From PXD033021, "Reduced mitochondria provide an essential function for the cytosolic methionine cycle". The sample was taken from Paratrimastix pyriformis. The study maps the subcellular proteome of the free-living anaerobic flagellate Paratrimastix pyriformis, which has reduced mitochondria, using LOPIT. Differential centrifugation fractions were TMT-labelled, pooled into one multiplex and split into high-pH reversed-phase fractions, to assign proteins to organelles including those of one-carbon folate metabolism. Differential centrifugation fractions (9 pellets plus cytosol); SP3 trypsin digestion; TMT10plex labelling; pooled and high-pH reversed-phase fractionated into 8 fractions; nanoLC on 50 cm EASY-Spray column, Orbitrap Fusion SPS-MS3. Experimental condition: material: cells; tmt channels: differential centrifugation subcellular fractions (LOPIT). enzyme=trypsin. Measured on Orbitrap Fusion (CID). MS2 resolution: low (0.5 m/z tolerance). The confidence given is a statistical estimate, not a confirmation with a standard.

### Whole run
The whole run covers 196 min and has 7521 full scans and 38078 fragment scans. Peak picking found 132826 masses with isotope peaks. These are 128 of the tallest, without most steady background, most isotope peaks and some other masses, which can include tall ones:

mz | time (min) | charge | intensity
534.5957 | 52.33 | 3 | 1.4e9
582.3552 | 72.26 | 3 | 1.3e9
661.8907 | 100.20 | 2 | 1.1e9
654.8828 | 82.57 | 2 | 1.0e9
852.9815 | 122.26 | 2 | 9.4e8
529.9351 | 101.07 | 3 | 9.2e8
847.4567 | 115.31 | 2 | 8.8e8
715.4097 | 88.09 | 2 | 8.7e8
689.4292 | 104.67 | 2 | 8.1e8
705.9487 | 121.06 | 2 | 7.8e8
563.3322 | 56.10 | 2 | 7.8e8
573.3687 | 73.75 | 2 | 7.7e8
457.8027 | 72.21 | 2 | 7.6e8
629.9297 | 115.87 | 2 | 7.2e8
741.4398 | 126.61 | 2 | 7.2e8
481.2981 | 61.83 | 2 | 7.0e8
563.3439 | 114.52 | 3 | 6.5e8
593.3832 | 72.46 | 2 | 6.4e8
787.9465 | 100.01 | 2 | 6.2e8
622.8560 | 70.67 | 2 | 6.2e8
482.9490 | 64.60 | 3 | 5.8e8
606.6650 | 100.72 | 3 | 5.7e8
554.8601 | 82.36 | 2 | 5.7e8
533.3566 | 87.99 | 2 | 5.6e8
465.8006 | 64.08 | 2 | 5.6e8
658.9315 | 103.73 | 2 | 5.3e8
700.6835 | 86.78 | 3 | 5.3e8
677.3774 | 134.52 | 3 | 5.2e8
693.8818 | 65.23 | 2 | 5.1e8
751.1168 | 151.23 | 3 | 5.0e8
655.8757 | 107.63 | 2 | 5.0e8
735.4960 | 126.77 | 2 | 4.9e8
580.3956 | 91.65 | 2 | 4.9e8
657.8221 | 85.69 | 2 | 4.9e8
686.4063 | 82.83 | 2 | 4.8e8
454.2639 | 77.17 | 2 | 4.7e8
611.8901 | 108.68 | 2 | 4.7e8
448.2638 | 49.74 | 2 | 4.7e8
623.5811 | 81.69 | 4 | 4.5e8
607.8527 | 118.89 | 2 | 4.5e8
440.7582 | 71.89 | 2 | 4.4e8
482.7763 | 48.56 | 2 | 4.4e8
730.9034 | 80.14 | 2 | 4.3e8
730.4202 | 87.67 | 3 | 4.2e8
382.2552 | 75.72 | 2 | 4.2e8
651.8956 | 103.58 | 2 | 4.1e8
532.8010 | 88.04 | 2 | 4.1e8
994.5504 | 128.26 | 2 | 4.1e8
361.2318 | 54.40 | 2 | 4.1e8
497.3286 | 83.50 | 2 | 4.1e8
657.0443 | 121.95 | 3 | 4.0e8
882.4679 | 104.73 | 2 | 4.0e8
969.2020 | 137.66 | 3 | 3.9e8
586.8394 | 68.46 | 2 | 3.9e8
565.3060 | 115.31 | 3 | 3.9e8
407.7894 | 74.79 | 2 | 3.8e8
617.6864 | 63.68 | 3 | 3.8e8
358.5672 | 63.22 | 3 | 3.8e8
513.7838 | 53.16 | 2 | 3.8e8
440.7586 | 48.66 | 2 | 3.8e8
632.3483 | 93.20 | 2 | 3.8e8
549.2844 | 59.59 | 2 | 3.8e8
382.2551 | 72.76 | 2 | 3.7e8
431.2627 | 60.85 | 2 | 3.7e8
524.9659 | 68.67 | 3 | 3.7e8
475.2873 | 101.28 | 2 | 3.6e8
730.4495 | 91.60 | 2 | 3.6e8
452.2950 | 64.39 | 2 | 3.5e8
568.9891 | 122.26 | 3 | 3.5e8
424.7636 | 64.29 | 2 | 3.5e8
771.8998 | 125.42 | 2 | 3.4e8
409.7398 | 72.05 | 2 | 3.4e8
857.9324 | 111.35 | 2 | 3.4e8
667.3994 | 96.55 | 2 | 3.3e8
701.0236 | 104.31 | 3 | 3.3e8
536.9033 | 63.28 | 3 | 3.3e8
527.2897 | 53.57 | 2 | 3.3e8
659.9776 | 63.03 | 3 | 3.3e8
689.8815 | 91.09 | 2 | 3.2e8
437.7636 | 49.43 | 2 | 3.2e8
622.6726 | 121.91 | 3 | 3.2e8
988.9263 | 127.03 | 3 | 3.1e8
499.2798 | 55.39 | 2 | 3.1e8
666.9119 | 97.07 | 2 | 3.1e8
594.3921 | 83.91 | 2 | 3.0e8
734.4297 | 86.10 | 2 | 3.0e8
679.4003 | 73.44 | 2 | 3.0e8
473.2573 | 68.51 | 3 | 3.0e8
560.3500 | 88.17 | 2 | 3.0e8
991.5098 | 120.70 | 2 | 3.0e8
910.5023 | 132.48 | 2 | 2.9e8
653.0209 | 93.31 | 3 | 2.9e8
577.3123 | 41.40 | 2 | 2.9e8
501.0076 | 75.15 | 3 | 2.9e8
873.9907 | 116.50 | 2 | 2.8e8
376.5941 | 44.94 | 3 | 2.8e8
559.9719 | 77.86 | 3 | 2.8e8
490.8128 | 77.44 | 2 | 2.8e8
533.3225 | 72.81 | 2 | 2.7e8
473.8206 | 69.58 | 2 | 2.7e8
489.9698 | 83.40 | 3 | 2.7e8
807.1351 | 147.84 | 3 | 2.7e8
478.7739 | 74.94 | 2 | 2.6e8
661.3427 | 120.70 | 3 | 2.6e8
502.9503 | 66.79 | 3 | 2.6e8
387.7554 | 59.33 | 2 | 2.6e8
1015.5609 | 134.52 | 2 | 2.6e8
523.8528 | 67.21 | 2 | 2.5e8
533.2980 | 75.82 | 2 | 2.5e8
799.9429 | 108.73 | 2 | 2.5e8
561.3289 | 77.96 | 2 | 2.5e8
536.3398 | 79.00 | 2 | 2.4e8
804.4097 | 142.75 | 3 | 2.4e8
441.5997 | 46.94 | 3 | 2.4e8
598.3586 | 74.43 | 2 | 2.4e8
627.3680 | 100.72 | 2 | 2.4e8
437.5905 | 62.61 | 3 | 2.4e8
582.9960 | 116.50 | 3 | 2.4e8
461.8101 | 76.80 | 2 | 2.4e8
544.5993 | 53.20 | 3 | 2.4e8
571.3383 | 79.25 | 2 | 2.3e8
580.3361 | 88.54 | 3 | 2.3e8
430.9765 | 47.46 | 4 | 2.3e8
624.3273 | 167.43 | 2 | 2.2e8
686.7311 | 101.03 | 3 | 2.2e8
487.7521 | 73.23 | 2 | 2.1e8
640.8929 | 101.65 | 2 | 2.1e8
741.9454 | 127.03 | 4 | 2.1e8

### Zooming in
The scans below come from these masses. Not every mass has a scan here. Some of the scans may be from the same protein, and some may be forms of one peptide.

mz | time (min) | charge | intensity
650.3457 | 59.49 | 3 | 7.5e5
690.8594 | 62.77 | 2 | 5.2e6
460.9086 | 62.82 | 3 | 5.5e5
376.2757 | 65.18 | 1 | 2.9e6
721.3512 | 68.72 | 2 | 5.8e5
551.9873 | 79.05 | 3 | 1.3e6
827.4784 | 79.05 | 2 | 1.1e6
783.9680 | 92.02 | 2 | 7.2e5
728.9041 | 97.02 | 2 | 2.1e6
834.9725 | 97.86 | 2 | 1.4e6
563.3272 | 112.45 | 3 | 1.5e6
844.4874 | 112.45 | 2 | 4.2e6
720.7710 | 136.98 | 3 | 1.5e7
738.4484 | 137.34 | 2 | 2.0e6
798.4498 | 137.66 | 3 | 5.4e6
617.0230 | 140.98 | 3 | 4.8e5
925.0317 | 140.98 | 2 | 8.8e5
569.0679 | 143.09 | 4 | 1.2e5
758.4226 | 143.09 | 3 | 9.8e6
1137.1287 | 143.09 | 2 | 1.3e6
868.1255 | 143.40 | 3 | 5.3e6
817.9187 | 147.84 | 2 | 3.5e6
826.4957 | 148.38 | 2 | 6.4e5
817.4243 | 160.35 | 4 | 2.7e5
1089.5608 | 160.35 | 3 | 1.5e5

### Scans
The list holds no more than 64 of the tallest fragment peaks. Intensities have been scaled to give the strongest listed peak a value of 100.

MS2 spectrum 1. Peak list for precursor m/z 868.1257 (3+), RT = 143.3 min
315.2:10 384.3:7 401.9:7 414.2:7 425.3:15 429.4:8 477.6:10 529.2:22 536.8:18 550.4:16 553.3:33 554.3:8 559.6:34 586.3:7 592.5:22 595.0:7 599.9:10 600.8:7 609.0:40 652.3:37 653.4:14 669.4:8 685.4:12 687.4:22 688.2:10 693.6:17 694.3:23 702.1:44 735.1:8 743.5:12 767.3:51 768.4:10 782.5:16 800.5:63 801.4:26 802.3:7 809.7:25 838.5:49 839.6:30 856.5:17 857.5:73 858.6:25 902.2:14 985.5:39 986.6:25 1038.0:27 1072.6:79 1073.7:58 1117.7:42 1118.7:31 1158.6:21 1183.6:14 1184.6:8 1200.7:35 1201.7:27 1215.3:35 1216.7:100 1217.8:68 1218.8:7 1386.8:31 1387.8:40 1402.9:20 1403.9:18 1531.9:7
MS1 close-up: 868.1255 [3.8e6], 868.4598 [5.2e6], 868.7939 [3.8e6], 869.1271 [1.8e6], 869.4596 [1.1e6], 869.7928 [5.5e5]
Sequence: [TMT6plex]-LADGTLGPYVWQSFADVQHIR
Reliability: 99%
Fragment ions: 425.3 [y3 +HIR]; 553.3 [y4 +Q]; 652.3 [y5 +V]; 767.3 [y6 +D]; 384.3 [y6^2]; 838.5 [y7 +A]; 985.5 [y8 +F]; 1072.6 [y9 +S]; 536.8 [y9^2]; 1200.7 [y10 +Q]; 1386.8 [y11 +W]; 694.3 [y11^2]; 743.5 [y12^2 +V]; 902.2 [y15^2 +GPY]; 1038.0 [y18^2 +GTL]; 414.2 [b2 +[TMT6plex]-LA]; 529.2 [b3 +D]; 586.3 [b4 +G]; 687.4 [b5 +T]; 800.5 [b6 +L]; 857.5 [b7 +G]; 429.4 [b7^2]; 1117.7 [b9 +PY]; 559.6 [b9^2]; 1216.7 [b10 +V]; 609.0 [b10^2]; 1402.9 [b11 +W]; 702.1 [b11^2]; 809.7 [b13^2 +QS]; 1183.6 [y10-17]; 669.4 [b5-18]; 782.5 [b6-18]; 599.9 [b10-18^2]; 315.2 [a1]; 554.3 [y4+i]; 653.4 [y5+i]; 688.2 [b5+i]; 768.4 [y6+i]; 801.4 [b6+i]; 858.6 [b7+i]; 986.6 [y8+i]; 1073.7 [y9+i]; 1118.7 [b9+i]; 1184.6 [y10-17+i]; 1201.7 [y10+i]; 1217.8 [b10+i]; 1403.9 [b11+i]

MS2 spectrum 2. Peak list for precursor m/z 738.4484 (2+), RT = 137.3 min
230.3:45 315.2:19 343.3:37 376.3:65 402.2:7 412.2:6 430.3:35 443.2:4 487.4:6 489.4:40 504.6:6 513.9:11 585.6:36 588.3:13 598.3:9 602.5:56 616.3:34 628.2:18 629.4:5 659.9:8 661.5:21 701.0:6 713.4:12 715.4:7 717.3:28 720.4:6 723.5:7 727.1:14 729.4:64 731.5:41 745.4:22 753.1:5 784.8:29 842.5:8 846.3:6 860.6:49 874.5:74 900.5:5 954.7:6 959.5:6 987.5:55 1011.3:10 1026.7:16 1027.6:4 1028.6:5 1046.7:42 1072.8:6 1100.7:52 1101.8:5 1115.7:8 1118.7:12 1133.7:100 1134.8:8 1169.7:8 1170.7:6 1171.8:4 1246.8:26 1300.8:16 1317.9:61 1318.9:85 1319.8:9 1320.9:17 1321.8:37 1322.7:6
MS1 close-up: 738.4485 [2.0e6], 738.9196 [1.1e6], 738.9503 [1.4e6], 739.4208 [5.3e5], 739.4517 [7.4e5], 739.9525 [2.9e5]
Sequence: [TMT6plex]-LSWEELLK[TMT6plex]
Reliability: 99%
Fragment ions: 376.3 [y1 +K[TMT6plex]]; 489.4 [y2 +L]; 602.5 [y3 +L]; 731.5 [y4 +E]; 860.6 [y5 +E]; 1046.7 [y6 +W]; 1133.7 [y7 +S]; 343.3 [b1 +[TMT6plex]-L]; 430.3 [b2 +S]; 616.3 [b3 +W]; 745.4 [b4 +E]; 874.5 [b5 +E]; 987.5 [b6 +L]; 1100.7 [b7 +L]; 842.5 [y5-18]; 1028.6 [y6-18]; 1115.7 [y7-18]; 412.2 [b2-18]; 598.3 [b3-18]; 315.2 [a1]; 402.2 [a2]; 588.3 [a3]; 729.4 [p-18^2]; 1101.8 [b7+i]; 1134.8 [y7+i]

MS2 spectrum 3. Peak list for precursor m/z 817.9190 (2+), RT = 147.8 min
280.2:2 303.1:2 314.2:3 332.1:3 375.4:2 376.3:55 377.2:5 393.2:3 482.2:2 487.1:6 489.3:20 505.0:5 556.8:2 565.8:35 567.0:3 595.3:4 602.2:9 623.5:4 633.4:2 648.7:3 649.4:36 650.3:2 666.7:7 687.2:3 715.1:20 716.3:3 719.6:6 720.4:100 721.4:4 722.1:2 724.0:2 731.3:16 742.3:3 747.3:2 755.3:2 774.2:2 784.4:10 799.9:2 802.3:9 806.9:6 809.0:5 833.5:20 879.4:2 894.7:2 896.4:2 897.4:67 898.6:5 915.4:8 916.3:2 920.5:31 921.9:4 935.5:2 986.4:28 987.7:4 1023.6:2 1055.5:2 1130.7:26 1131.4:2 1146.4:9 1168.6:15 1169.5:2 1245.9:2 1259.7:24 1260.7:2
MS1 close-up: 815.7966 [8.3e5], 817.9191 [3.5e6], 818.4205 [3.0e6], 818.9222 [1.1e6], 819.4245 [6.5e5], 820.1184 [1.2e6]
Sequence: [Acetyl]-MESDPLSIAC[Carbamidomethyl]IK[TMT6plex]
Reliability: 99%
Fragment ions: 376.3 [y1 +K[TMT6plex]]; 489.3 [y2 +I]; 649.4 [y3 +C[Carbamidomethyl]]; 720.4 [y4 +A]; 833.5 [y5 +I]; 920.5 [y6 +S]; 1130.7 [y8 +PL]; 565.8 [y8^2]; 623.5 [y9^2 +D]; 731.3 [y11^2 +ES]; 303.1 [b2 +[Acetyl]-ME]; 505.0 [b4 +SD]; 602.2 [b5 +P]; 715.1 [b6 +L]; 802.3 [b7 +S]; 915.4 [b8 +I]; 986.4 [b9 +A]; 1146.4 [b10 +C[Carbamidomethyl]]; 1259.7 [b11 +I]; 487.1 [b4-18]; 784.4 [b7-18]; 897.4 [b8-18]; 809.0 [p-18^2]; 377.2 [y1+i]; 650.3 [y3+i]; 716.3 [b6+i]; 721.4 [y4+i]; 916.3 [b8+i]; 1260.7 [b11+i]

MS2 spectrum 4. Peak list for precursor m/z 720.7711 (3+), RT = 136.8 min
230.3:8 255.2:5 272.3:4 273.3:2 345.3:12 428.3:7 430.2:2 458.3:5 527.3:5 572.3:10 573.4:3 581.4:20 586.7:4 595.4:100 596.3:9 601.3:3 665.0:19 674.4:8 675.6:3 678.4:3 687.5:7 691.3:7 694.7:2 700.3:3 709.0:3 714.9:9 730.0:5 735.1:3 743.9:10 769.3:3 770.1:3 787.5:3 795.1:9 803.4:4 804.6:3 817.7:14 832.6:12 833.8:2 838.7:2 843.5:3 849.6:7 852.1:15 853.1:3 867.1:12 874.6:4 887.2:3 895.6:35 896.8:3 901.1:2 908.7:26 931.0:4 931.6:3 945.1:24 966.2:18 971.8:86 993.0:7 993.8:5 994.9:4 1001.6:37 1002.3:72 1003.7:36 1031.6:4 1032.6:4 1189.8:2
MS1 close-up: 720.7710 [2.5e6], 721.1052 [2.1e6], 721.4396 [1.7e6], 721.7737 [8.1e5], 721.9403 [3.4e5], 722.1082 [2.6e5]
Sequence: [TMT6plex]-DINFLK[TMT6plex]PSLFVGVPR
Reliability: 65%
Alternatives: [TMT6plex]-DLNFLK[TMT6plex]PSLFVGVPR (35%)
I/L variants: identical fragment masses.
Fragment ions under the best match: 272.3 [y2 +PR]; 428.3 [y4 +GV]; 527.3 [y5 +V]; 674.4 [y6 +F]; 787.5 [y7 +L]; 874.6 [y8 +S]; 971.8 [y9 +P]; 665.0 [y10^2 +K[TMT6plex]]; 795.1 [y12^2 +FL]; 852.1 [y13^2 +N]; 908.7 [y14^2 +I]; 345.3 [b1 +[TMT6plex]-D]; 458.3 [b2 +I]; 572.3 [b3 +N]; 832.6 [b5 +FL]; 1189.8 [b6 +K[TMT6plex]]; 595.4 [b6^2]; 687.5 [b8^2 +PS]; 743.9 [b9^2 +L]; 817.7 [b10^2 +F]; 867.1 [b11^2 +V]; 895.6 [b12^2 +G]; 945.1 [b13^2 +V]; 993.8 [b14^2 +P]; 430.2 [a2]; 714.9 [p-18^3]; 573.4 [b3+i]; 833.8 [b5+i]

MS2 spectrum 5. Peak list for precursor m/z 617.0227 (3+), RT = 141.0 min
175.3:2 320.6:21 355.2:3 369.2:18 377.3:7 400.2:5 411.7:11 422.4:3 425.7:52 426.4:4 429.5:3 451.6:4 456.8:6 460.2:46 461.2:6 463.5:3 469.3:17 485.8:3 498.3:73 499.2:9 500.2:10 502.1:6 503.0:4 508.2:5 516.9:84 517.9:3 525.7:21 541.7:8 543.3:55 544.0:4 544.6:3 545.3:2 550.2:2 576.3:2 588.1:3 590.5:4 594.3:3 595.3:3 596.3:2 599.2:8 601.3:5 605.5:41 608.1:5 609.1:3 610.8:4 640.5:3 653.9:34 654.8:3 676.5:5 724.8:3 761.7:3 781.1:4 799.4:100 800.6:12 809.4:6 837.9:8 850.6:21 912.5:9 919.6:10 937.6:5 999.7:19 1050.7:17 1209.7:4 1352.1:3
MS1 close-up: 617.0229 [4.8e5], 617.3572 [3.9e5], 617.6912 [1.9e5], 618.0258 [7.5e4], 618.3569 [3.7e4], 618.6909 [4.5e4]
Sequence: [TMT6plex]-AQNPPISLWDPLIR
Reliability: 99%
Fragment ions: 498.3 [y4]; 799.4 [y6 +WD]; 400.2 [y6^2]; 912.5 [y7 +L]; 456.8 [y7^2]; 999.7 [y8 +S]; 500.2 [y8^2]; 1209.7 [y10 +PI]; 605.5 [y10^2]; 653.9 [y11^2 +P]; 543.3 [b3 +[TMT6plex]-AQN]; 640.5 [b4 +P]; 320.6 [b4^2]; 369.2 [b5^2 +P]; 850.6 [b6 +I]; 425.7 [b6^2]; 937.6 [b7 +S]; 469.3 [b7^2]; 1050.7 [b8 +L]; 525.7 [b8^2]; 676.5 [b10^2 +WD]; 837.9 [b13^2 +PLI]; 919.6 [b7-18]; 460.2 [b7-18^2]; 516.9 [b8-18^2]; 499.2 [y4+i]; 800.6 [y6+i]

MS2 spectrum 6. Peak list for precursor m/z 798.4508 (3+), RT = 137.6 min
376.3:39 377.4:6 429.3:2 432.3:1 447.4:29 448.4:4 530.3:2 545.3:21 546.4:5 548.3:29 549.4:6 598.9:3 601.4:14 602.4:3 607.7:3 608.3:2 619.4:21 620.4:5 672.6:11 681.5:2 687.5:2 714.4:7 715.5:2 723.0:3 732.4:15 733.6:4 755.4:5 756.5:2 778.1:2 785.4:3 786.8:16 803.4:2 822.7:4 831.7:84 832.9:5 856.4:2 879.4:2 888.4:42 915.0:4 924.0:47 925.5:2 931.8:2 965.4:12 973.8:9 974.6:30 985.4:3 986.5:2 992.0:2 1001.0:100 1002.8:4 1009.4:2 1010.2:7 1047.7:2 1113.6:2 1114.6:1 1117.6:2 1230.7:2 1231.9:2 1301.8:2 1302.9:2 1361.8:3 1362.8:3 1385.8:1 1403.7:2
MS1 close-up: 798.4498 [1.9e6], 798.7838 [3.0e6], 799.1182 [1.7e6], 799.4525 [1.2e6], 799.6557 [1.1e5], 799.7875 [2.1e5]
Sequence: [TMT6plex]-DSIPITEQTFTQALATAK[TMT6plex]
Reliability: 99%
Fragment ions: 376.3 [y1 +K[TMT6plex]]; 447.4 [y2 +A]; 548.3 [y3 +T]; 619.4 [y4 +A]; 732.4 [y5 +L]; 545.3 [b3 +[TMT6plex]-DSI]; 755.4 [b5 +PI]; 985.4 [b7 +TE]; 1113.6 [b8 +Q]; 1361.8 [b10 +TF]; 681.5 [b10^2]; 831.7 [b13^2 +TQA]; 888.4 [b14^2 +L]; 924.0 [b15^2 +A]; 973.8 [b16^2 +T]; 429.3 [y2-18]; 601.4 [y4-18]; 714.4 [y5-18]; 785.4 [y6-18]; 598.9 [b9-18^2]; 672.6 [b10-18^2]; 723.0 [b11-18^2]; 786.8 [b12-18^2]; 1001.0 [b17-18^2]; 965.4 [b16-18^2 or b16-17^2]; 377.4 [y1+i]; 448.4 [y2+i]; 546.4 [b3+i]; 549.4 [y3+i]; 620.4 [y4+i]; 756.5 [b5+i]; 986.5 [b7+i]; 1114.6 [b8+i]; 1362.8 [b10+i]

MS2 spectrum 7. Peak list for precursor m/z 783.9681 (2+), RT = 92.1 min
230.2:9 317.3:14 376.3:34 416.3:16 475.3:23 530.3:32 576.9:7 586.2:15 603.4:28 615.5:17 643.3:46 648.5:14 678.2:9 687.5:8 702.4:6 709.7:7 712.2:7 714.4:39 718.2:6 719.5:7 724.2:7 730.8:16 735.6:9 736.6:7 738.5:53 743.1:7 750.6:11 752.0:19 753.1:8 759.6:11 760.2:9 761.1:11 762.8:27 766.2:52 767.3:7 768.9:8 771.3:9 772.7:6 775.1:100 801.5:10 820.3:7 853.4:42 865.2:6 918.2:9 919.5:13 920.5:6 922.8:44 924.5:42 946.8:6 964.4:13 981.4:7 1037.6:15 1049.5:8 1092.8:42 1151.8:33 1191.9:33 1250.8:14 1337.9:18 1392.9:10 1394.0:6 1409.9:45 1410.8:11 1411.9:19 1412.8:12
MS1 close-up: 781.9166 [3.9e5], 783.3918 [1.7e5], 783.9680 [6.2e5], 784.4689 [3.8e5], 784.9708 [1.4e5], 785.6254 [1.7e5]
Sequence: none found

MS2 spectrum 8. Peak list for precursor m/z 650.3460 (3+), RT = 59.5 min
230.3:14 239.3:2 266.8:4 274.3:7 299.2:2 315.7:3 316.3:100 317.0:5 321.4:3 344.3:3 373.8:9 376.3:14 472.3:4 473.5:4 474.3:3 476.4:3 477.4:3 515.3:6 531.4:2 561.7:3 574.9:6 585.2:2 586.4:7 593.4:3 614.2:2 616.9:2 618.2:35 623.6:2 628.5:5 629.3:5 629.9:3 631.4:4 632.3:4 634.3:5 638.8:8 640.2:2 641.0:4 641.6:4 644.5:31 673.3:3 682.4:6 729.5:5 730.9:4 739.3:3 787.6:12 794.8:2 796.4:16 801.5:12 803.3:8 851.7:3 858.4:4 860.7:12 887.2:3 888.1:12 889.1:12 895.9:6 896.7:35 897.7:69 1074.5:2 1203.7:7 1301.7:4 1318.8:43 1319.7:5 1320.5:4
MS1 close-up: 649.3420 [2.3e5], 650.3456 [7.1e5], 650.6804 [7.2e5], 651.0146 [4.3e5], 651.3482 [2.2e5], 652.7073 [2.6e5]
Sequence: [TMT6plex]-NQNSQSWEDVRK[TMT6plex]
Reliability: 99%
Fragment ions: 376.3 [y1 +K[TMT6plex]]; 266.8 [y2^2 +R]; 631.4 [y3 +V]; 373.8 [y4^2 +D]; 531.4 [y6^2 +WE]; 574.9 [y7^2 +S]; 638.8 [y8^2 +Q]; 682.4 [y9^2 +S]; 344.3 [b1 +[TMT6plex]-N]; 472.3 [b2 +Q]; 586.4 [b3 +N]; 801.5 [b5 +SQ]; 1074.5 [b7 +SW]; 1203.7 [b8 +E]; 1318.8 [b9 +D]; 787.6 [b11^2 +VR]; 729.5 [y4-17]; 593.4 [b8-18^2]; 316.3 [a1]; 644.5 [p-18^3]; 1319.7 [b9+i]

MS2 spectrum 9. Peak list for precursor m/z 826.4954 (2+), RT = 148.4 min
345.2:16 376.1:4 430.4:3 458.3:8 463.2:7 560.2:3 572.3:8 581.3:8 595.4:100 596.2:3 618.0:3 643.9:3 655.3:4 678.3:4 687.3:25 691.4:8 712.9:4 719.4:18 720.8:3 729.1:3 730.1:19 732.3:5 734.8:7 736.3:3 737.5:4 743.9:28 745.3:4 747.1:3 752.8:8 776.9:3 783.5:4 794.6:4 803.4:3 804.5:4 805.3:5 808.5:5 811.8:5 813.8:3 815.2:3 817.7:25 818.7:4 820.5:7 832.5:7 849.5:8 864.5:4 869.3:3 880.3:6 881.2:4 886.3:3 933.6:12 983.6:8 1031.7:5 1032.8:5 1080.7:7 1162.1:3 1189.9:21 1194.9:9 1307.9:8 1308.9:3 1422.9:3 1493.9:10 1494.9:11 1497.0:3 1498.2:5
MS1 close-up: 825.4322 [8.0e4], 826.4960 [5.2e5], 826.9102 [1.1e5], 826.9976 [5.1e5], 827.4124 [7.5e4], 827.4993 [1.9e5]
Sequence: [TMT6plex]-DINFLK[TMT6plex]PSLF
Reliability: 70%
Alternatives: [TMT6plex]-DLNFLK[TMT6plex]PSLF (30%)
I/L variants: identical fragment masses.
Fragment ions under the best match: 463.2 [y4]; 820.5 [y5 +K[TMT6plex]]; 933.6 [y6 +L]; 1080.7 [y7 +F]; 1194.9 [y8 +N]; 1307.9 [y9 +I]; 345.2 [b1 +[TMT6plex]-D]; 458.3 [b2 +I]; 572.3 [b3 +N]; 719.4 [b4 +F]; 832.5 [b5 +L]; 1189.9 [b6 +K[TMT6plex]]; 595.4 [b6^2]; 687.3 [b8^2 +PS]; 743.9 [b9^2 +L]; 803.4 [y5-17]; 430.4 [a2]; 691.4 [a4]; 804.5 [a5]; 817.7 [p-18^2]; 1308.9 [y9+i]

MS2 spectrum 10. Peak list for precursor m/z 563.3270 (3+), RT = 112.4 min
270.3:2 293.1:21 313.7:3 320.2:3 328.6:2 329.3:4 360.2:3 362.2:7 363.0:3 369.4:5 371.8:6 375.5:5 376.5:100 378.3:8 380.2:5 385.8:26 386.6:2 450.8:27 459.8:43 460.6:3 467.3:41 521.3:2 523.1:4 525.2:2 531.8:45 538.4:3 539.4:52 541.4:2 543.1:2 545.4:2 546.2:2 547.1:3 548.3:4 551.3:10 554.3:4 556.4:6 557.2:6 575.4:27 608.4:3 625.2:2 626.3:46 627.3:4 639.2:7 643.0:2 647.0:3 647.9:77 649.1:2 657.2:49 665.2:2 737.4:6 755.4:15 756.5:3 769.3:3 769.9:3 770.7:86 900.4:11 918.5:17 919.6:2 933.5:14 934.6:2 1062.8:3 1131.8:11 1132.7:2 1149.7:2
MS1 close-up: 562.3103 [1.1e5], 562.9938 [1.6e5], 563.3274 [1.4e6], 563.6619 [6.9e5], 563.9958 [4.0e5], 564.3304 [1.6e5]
Sequence: [TMT6plex]-VLNTIYESYK[TMT6plex]
Reliability: 99%
Fragment ions: 376.5 [y1 +K[TMT6plex]]; 539.4 [y2 +Y]; 626.3 [y3 +S]; 313.7 [y3^2]; 755.4 [y4 +E]; 378.3 [y4^2]; 918.5 [y5 +Y]; 459.8 [y5^2]; 329.3 [b1 +[TMT6plex]-V]; 556.4 [b3 +LN]; 770.7 [b5 +TI]; 385.8 [b5^2]; 933.5 [b6 +Y]; 467.3 [b6^2]; 1062.8 [b7 +E]; 531.8 [b7^2]; 1149.7 [b8 +S]; 575.4 [b8^2]; 657.2 [b9^2 +Y]; 608.4 [y3-18]; 737.4 [y4-18]; 900.4 [y5-18]; 450.8 [y5-18^2]; 538.4 [b3-18]; 1131.8 [b8-18]; 647.9 [b9-18^2]; 627.3 [y3+i]; 756.5 [y4+i]; 919.6 [y5+i]; 934.6 [b6+i]

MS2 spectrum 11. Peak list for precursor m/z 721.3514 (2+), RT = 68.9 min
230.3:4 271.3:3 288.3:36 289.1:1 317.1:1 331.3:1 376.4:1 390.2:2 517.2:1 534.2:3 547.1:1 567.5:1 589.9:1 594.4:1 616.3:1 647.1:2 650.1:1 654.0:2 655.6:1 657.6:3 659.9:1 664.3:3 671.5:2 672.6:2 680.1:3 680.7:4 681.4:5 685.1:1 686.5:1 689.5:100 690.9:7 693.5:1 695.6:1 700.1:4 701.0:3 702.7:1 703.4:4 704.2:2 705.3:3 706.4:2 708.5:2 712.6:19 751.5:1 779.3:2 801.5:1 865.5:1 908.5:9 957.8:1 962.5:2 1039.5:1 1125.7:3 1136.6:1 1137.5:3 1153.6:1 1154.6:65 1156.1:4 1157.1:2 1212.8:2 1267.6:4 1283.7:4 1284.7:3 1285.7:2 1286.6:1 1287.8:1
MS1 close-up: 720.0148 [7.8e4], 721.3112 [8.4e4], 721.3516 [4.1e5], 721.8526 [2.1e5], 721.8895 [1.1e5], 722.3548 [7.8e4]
Sequence: [TMT6plex]-SYNNAEMDLR
Reliability: 99%
Fragment ions: 288.3 [y2 +LR]; 534.2 [y4 +MD]; 1125.7 [y9]; 779.3 [b5]; 908.5 [b6 +E]; 1154.6 [b8 +MD]; 1267.6 [b9 +L]; 271.3 [y2-17]; 1137.5 [b8-17]; 712.6 [p-18^2]

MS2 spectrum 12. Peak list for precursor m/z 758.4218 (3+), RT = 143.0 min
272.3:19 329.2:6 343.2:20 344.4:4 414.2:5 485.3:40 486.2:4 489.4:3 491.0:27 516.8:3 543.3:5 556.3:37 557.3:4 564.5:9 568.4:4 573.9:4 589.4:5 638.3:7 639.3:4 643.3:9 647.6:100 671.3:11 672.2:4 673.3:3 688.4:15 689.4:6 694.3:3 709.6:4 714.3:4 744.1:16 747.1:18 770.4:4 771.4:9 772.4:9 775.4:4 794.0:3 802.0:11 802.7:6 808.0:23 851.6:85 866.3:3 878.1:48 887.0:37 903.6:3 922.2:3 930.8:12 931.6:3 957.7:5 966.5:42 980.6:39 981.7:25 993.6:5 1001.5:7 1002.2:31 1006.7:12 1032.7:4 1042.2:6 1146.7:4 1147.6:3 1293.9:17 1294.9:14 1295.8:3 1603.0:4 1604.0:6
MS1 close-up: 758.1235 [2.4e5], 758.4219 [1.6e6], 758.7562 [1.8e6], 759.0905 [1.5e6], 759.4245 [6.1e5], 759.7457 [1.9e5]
Sequence: [TMT6plex]-VLFVSQENFPLVQEAAPR
Reliability: 99%
Fragment ions: 272.3 [y2 +PR]; 343.2 [y3 +A]; 414.2 [y4 +A]; 543.3 [y5 +E]; 671.3 [y6 +Q]; 770.4 [y7 +V]; 980.6 [y9 +PL]; 491.0 [y9^2]; 564.5 [y10^2 +F]; 329.2 [b1 +[TMT6plex]-V]; 589.4 [b3 +LF]; 688.4 [b4 +V]; 775.4 [b5 +S]; 903.6 [b6 +Q]; 1032.7 [b7 +E]; 1146.7 [b8 +N]; 1293.9 [b9 +F]; 647.6 [b9^2]; 1603.0 [b12 +PLV]; 802.0 [b12^2]; 930.8 [b14^2 +QE]; 966.5 [b15^2 +A]; 1001.5 [b16^2 +A]; 672.2 [y6+i]; 689.4 [b4+i]; 981.7 [y9+i]; 1294.9 [b9+i]

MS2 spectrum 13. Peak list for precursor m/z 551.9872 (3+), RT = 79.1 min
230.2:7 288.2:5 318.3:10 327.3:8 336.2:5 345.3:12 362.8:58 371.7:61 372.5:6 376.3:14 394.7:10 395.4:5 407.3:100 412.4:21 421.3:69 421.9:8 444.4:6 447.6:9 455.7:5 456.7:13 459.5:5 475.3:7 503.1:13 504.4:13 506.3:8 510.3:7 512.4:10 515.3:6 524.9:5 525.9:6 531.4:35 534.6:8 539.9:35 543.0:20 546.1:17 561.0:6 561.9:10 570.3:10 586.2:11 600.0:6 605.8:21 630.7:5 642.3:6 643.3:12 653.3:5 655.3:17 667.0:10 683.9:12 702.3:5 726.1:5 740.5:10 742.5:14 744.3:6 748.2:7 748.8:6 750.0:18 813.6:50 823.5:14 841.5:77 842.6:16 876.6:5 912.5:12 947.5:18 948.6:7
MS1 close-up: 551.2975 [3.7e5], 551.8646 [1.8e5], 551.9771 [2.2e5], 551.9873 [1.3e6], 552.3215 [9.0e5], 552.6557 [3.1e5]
Sequence: [TMT6plex]-APATTAAPTGAAVGLR
Reliability: 99%
Fragment ions: 288.2 [y2 +LR]; 345.3 [y3 +G]; 444.4 [y4 +V]; 515.3 [y5 +A]; 586.2 [y6 +A]; 643.3 [y7 +G]; 744.3 [y8 +T]; 841.5 [y9 +P]; 421.3 [y9^2]; 912.5 [y10 +A]; 456.7 [y10^2]; 543.0 [y12^2 +TA]; 742.5 [b6]; 371.7 [b6^2]; 813.6 [b7 +A]; 407.3 [b7^2]; 506.3 [b9^2 +PT]; 605.8 [b12^2 +GAA]; 655.3 [b13^2 +V]; 683.9 [b14^2 +G]; 740.5 [b15^2 +L]; 412.4 [y9-18^2]; 653.3 [b5-18]; 525.9 [b10-18^2]; 570.3 [b4 or b11^2]; 546.1 [p-18^3]; 842.6 [y9+i]

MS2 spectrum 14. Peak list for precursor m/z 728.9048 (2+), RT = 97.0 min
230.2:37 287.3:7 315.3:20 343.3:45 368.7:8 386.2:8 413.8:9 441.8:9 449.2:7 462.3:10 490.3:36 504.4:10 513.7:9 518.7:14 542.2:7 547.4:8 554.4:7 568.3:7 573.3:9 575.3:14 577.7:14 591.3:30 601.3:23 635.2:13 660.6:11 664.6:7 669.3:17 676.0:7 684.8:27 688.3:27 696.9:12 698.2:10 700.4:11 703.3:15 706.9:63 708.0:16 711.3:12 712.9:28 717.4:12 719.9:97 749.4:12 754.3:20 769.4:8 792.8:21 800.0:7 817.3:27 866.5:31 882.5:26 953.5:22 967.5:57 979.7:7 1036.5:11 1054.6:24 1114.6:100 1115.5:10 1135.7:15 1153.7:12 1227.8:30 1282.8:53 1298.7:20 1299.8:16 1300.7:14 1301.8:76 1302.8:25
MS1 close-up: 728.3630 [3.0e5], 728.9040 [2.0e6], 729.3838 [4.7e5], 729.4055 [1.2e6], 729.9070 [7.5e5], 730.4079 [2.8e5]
Sequence: [TMT6plex]-LFTYQATVER
Reliability: 99%
Fragment ions: 504.4 [y4]; 575.3 [y5 +A]; 703.3 [y6 +Q]; 866.5 [y7 +Y]; 967.5 [y8 +T]; 1114.6 [y9 +F]; 343.3 [b1 +[TMT6plex]-L]; 490.3 [b2 +F]; 591.3 [b3 +T]; 754.3 [b4 +Y]; 882.5 [b5 +Q]; 953.5 [b6 +A]; 1054.6 [b7 +T]; 1153.7 [b8 +V]; 1282.8 [b9 +E]; 287.3 [y2-17]; 386.2 [y3-17]; 573.3 [b3-18]; 1036.5 [b7-18]; 1135.7 [b8-18]; 315.3 [a1]; 462.3 [a2]; 719.9 [p-18^2]; 1115.5 [y9+i]

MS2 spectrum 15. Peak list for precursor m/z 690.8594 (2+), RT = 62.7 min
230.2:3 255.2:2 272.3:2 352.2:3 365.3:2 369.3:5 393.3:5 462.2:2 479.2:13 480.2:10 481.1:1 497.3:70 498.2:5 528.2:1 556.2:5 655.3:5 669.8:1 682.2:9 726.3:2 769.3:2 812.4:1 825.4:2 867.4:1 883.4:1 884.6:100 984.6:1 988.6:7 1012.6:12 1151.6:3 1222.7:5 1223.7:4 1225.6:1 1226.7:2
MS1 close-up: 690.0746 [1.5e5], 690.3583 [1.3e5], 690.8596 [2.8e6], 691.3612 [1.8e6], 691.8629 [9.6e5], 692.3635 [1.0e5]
Sequence: [TMT6plex]-YYVNDQPPR
Reliability: 99%
Fragment ions: 272.3 [y2 +PR]; 369.3 [y3 +P]; 497.3 [y4 +Q]; 726.3 [y6 +ND]; 825.4 [y7 +V]; 988.6 [y8 +Y]; 393.3 [b1 +[TMT6plex]-Y]; 556.2 [b2 +Y]; 655.3 [b3 +V]; 769.3 [b4 +N]; 884.6 [b5 +D]; 1012.6 [b6 +Q]; 352.2 [y3-17]; 479.2 [y4-18]; 867.4 [b5-17]; 365.3 [a1]; 682.2 [p-18^2]; 498.2 [y4+i]

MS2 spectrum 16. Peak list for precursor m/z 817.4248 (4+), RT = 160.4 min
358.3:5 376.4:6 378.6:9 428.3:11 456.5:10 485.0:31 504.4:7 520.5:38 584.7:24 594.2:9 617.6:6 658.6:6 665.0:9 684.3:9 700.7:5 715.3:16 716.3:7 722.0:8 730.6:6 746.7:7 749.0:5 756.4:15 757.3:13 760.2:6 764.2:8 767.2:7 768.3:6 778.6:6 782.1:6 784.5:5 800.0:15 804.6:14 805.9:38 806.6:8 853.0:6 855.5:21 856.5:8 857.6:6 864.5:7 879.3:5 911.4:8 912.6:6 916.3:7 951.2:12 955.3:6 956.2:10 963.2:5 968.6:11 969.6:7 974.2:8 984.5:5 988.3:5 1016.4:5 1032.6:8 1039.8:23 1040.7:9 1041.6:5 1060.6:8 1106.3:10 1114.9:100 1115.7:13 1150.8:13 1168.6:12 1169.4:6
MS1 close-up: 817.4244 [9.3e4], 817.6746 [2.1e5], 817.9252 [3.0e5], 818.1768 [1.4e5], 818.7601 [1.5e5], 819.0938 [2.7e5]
Sequence: [TMT6plex]-LGEAVGVLAPVMPALGAYC[Carbamidomethyl]PC[Carbamidomethyl]PVGPGGSAGGR
Reliability: 90%
Fragment ions: 504.4 [y6]; 715.3 [y9 +GPG]; 358.3 [y9^2]; 911.4 [y11 +PV]; 456.5 [y11^2]; 1168.6 [y13 +PC[Carbamidomethyl]]; 584.7 [y13^2]; 665.0 [y14^2 +C[Carbamidomethyl]]; 782.1 [y16^2 +AY]; 951.2 [y20^2]; 1016.4 [y21^2 +M]; 1114.9 [y23^2 +PV]; 756.4 [b6]; 855.5 [b7 +V]; 968.6 [b8 +L]; 485.0 [b8^2]; 1039.8 [b9 +A]; 520.5 [b9^2]; 853.0 [b16^2]; 716.3 [y9+i]; 856.5 [b7+i]; 969.6 [b8+i]; 1040.7 [b9+i]; 1169.4 [y13+i]

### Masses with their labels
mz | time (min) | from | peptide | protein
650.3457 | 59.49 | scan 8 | [TMT6plex]-NQNSQSWEDVRK[TMT6plex] | Uncharacterized protein (A0ABQ8UA62)
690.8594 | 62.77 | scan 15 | [TMT6plex]-YYVNDQPPR | Long chain acyl-CoA synthetase 7 (A0ABQ8UL13)
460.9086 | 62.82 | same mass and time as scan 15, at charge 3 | [TMT6plex]-YYVNDQPPR | Long chain acyl-CoA synthetase 7 (A0ABQ8UL13)
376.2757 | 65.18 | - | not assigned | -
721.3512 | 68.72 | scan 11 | [TMT6plex]-SYNNAEMDLR | Cathepsin L2 (A0ABQ8URS4)
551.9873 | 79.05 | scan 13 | [TMT6plex]-APATTAAPTGAAVGLR | 3'-5' exonuclease domain-containing protein (A0ABQ8UNW7)
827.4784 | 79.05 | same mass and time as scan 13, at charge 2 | [TMT6plex]-APATTAAPTGAAVGLR | 3'-5' exonuclease domain-containing protein (A0ABQ8UNW7)
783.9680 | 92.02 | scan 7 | not assigned | -
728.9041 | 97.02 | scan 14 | [TMT6plex]-LFTYQATVER | Cathepsin L2 (A0ABQ8URS4)
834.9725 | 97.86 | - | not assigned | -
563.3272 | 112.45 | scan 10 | [TMT6plex]-VLNTIYESYK[TMT6plex] | Long chain acyl-CoA synthetase 7 (A0ABQ8UL13)
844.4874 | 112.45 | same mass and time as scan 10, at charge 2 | [TMT6plex]-VLNTIYESYK[TMT6plex] | Long chain acyl-CoA synthetase 7 (A0ABQ8UL13)
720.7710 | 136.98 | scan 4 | [TMT6plex]-DINFLK[TMT6plex]PSLFVGVPR (I or L uncertain) | Long chain acyl-CoA synthetase 7 (A0ABQ8UL13)
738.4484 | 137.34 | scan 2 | [TMT6plex]-LSWEELLK[TMT6plex] | Long chain acyl-CoA synthetase 7 (A0ABQ8UL13)
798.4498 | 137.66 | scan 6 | [TMT6plex]-DSIPITEQTFTQALATAK[TMT6plex] | Coatomer subunit zeta (A0ABQ8US36)
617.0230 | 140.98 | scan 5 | [TMT6plex]-AQNPPISLWDPLIR | Long chain acyl-CoA synthetase 7 (A0ABQ8UL13)
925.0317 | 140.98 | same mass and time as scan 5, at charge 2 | [TMT6plex]-AQNPPISLWDPLIR | Long chain acyl-CoA synthetase 7 (A0ABQ8UL13)
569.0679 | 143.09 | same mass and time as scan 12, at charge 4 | [TMT6plex]-VLFVSQENFPLVQEAAPR | Long chain acyl-CoA synthetase 7 (A0ABQ8UL13)
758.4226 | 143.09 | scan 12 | [TMT6plex]-VLFVSQENFPLVQEAAPR | Long chain acyl-CoA synthetase 7 (A0ABQ8UL13)
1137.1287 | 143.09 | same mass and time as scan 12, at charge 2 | [TMT6plex]-VLFVSQENFPLVQEAAPR | Long chain acyl-CoA synthetase 7 (A0ABQ8UL13)
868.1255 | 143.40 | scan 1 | [TMT6plex]-LADGTLGPYVWQSFADVQHIR | Long chain acyl-CoA synthetase 7 (A0ABQ8UL13)
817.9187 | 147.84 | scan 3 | [Acetyl]-MESDPLSIAC[Carbamidomethyl]IK[TMT6plex] | Coatomer subunit zeta (A0ABQ8US36)
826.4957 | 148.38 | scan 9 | [TMT6plex]-DINFLK[TMT6plex]PSLF (I or L uncertain) | Long chain acyl-CoA synthetase 7 (A0ABQ8UL13)
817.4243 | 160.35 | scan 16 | [TMT6plex]-LGEAVGVLAPVMPALGAYC[Carbamidomethyl]PC[Carbamidomethyl]PVGPGGSAGGR | 3'-5' exonuclease domain-containing protein (A0ABQ8UNW7)
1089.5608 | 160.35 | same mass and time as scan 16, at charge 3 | [TMT6plex]-LGEAVGVLAPVMPALGAYC[Carbamidomethyl]PC[Carbamidomethyl]PVGPGGSAGGR | 3'-5' exonuclease domain-containing protein (A0ABQ8UNW7)

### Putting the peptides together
- Scans 1, 2, 4, 5, 9, 10, 12 and 15: 8 peptides of Long chain acyl-CoA synthetase 7 (PAPYR_5786, A0ABQ8UL13). These scans cover residues 13-26, 51-71, 136-153, 334-358, 485-493 and 610-617 of its 722 residues.
- Scans 3 and 6: 2 peptides of Coatomer subunit zeta (PAPYR_1761, A0ABQ8US36). These scans cover residues 1-12 and 150-167 of its 176 residues.
- Scans 11 and 14: 2 peptides of Cathepsin L2 (PAPYR_2255, A0ABQ8URS4). These scans cover residues 439-448 and 1336-1345 of its 1630 residues.
- Scans 13 and 16: 2 peptides of 3'-5' exonuclease domain-containing protein (PAPYR_2681, A0ABQ8UNW7). These scans cover residues 755-786 and 1789-1804 of its 2541 residues.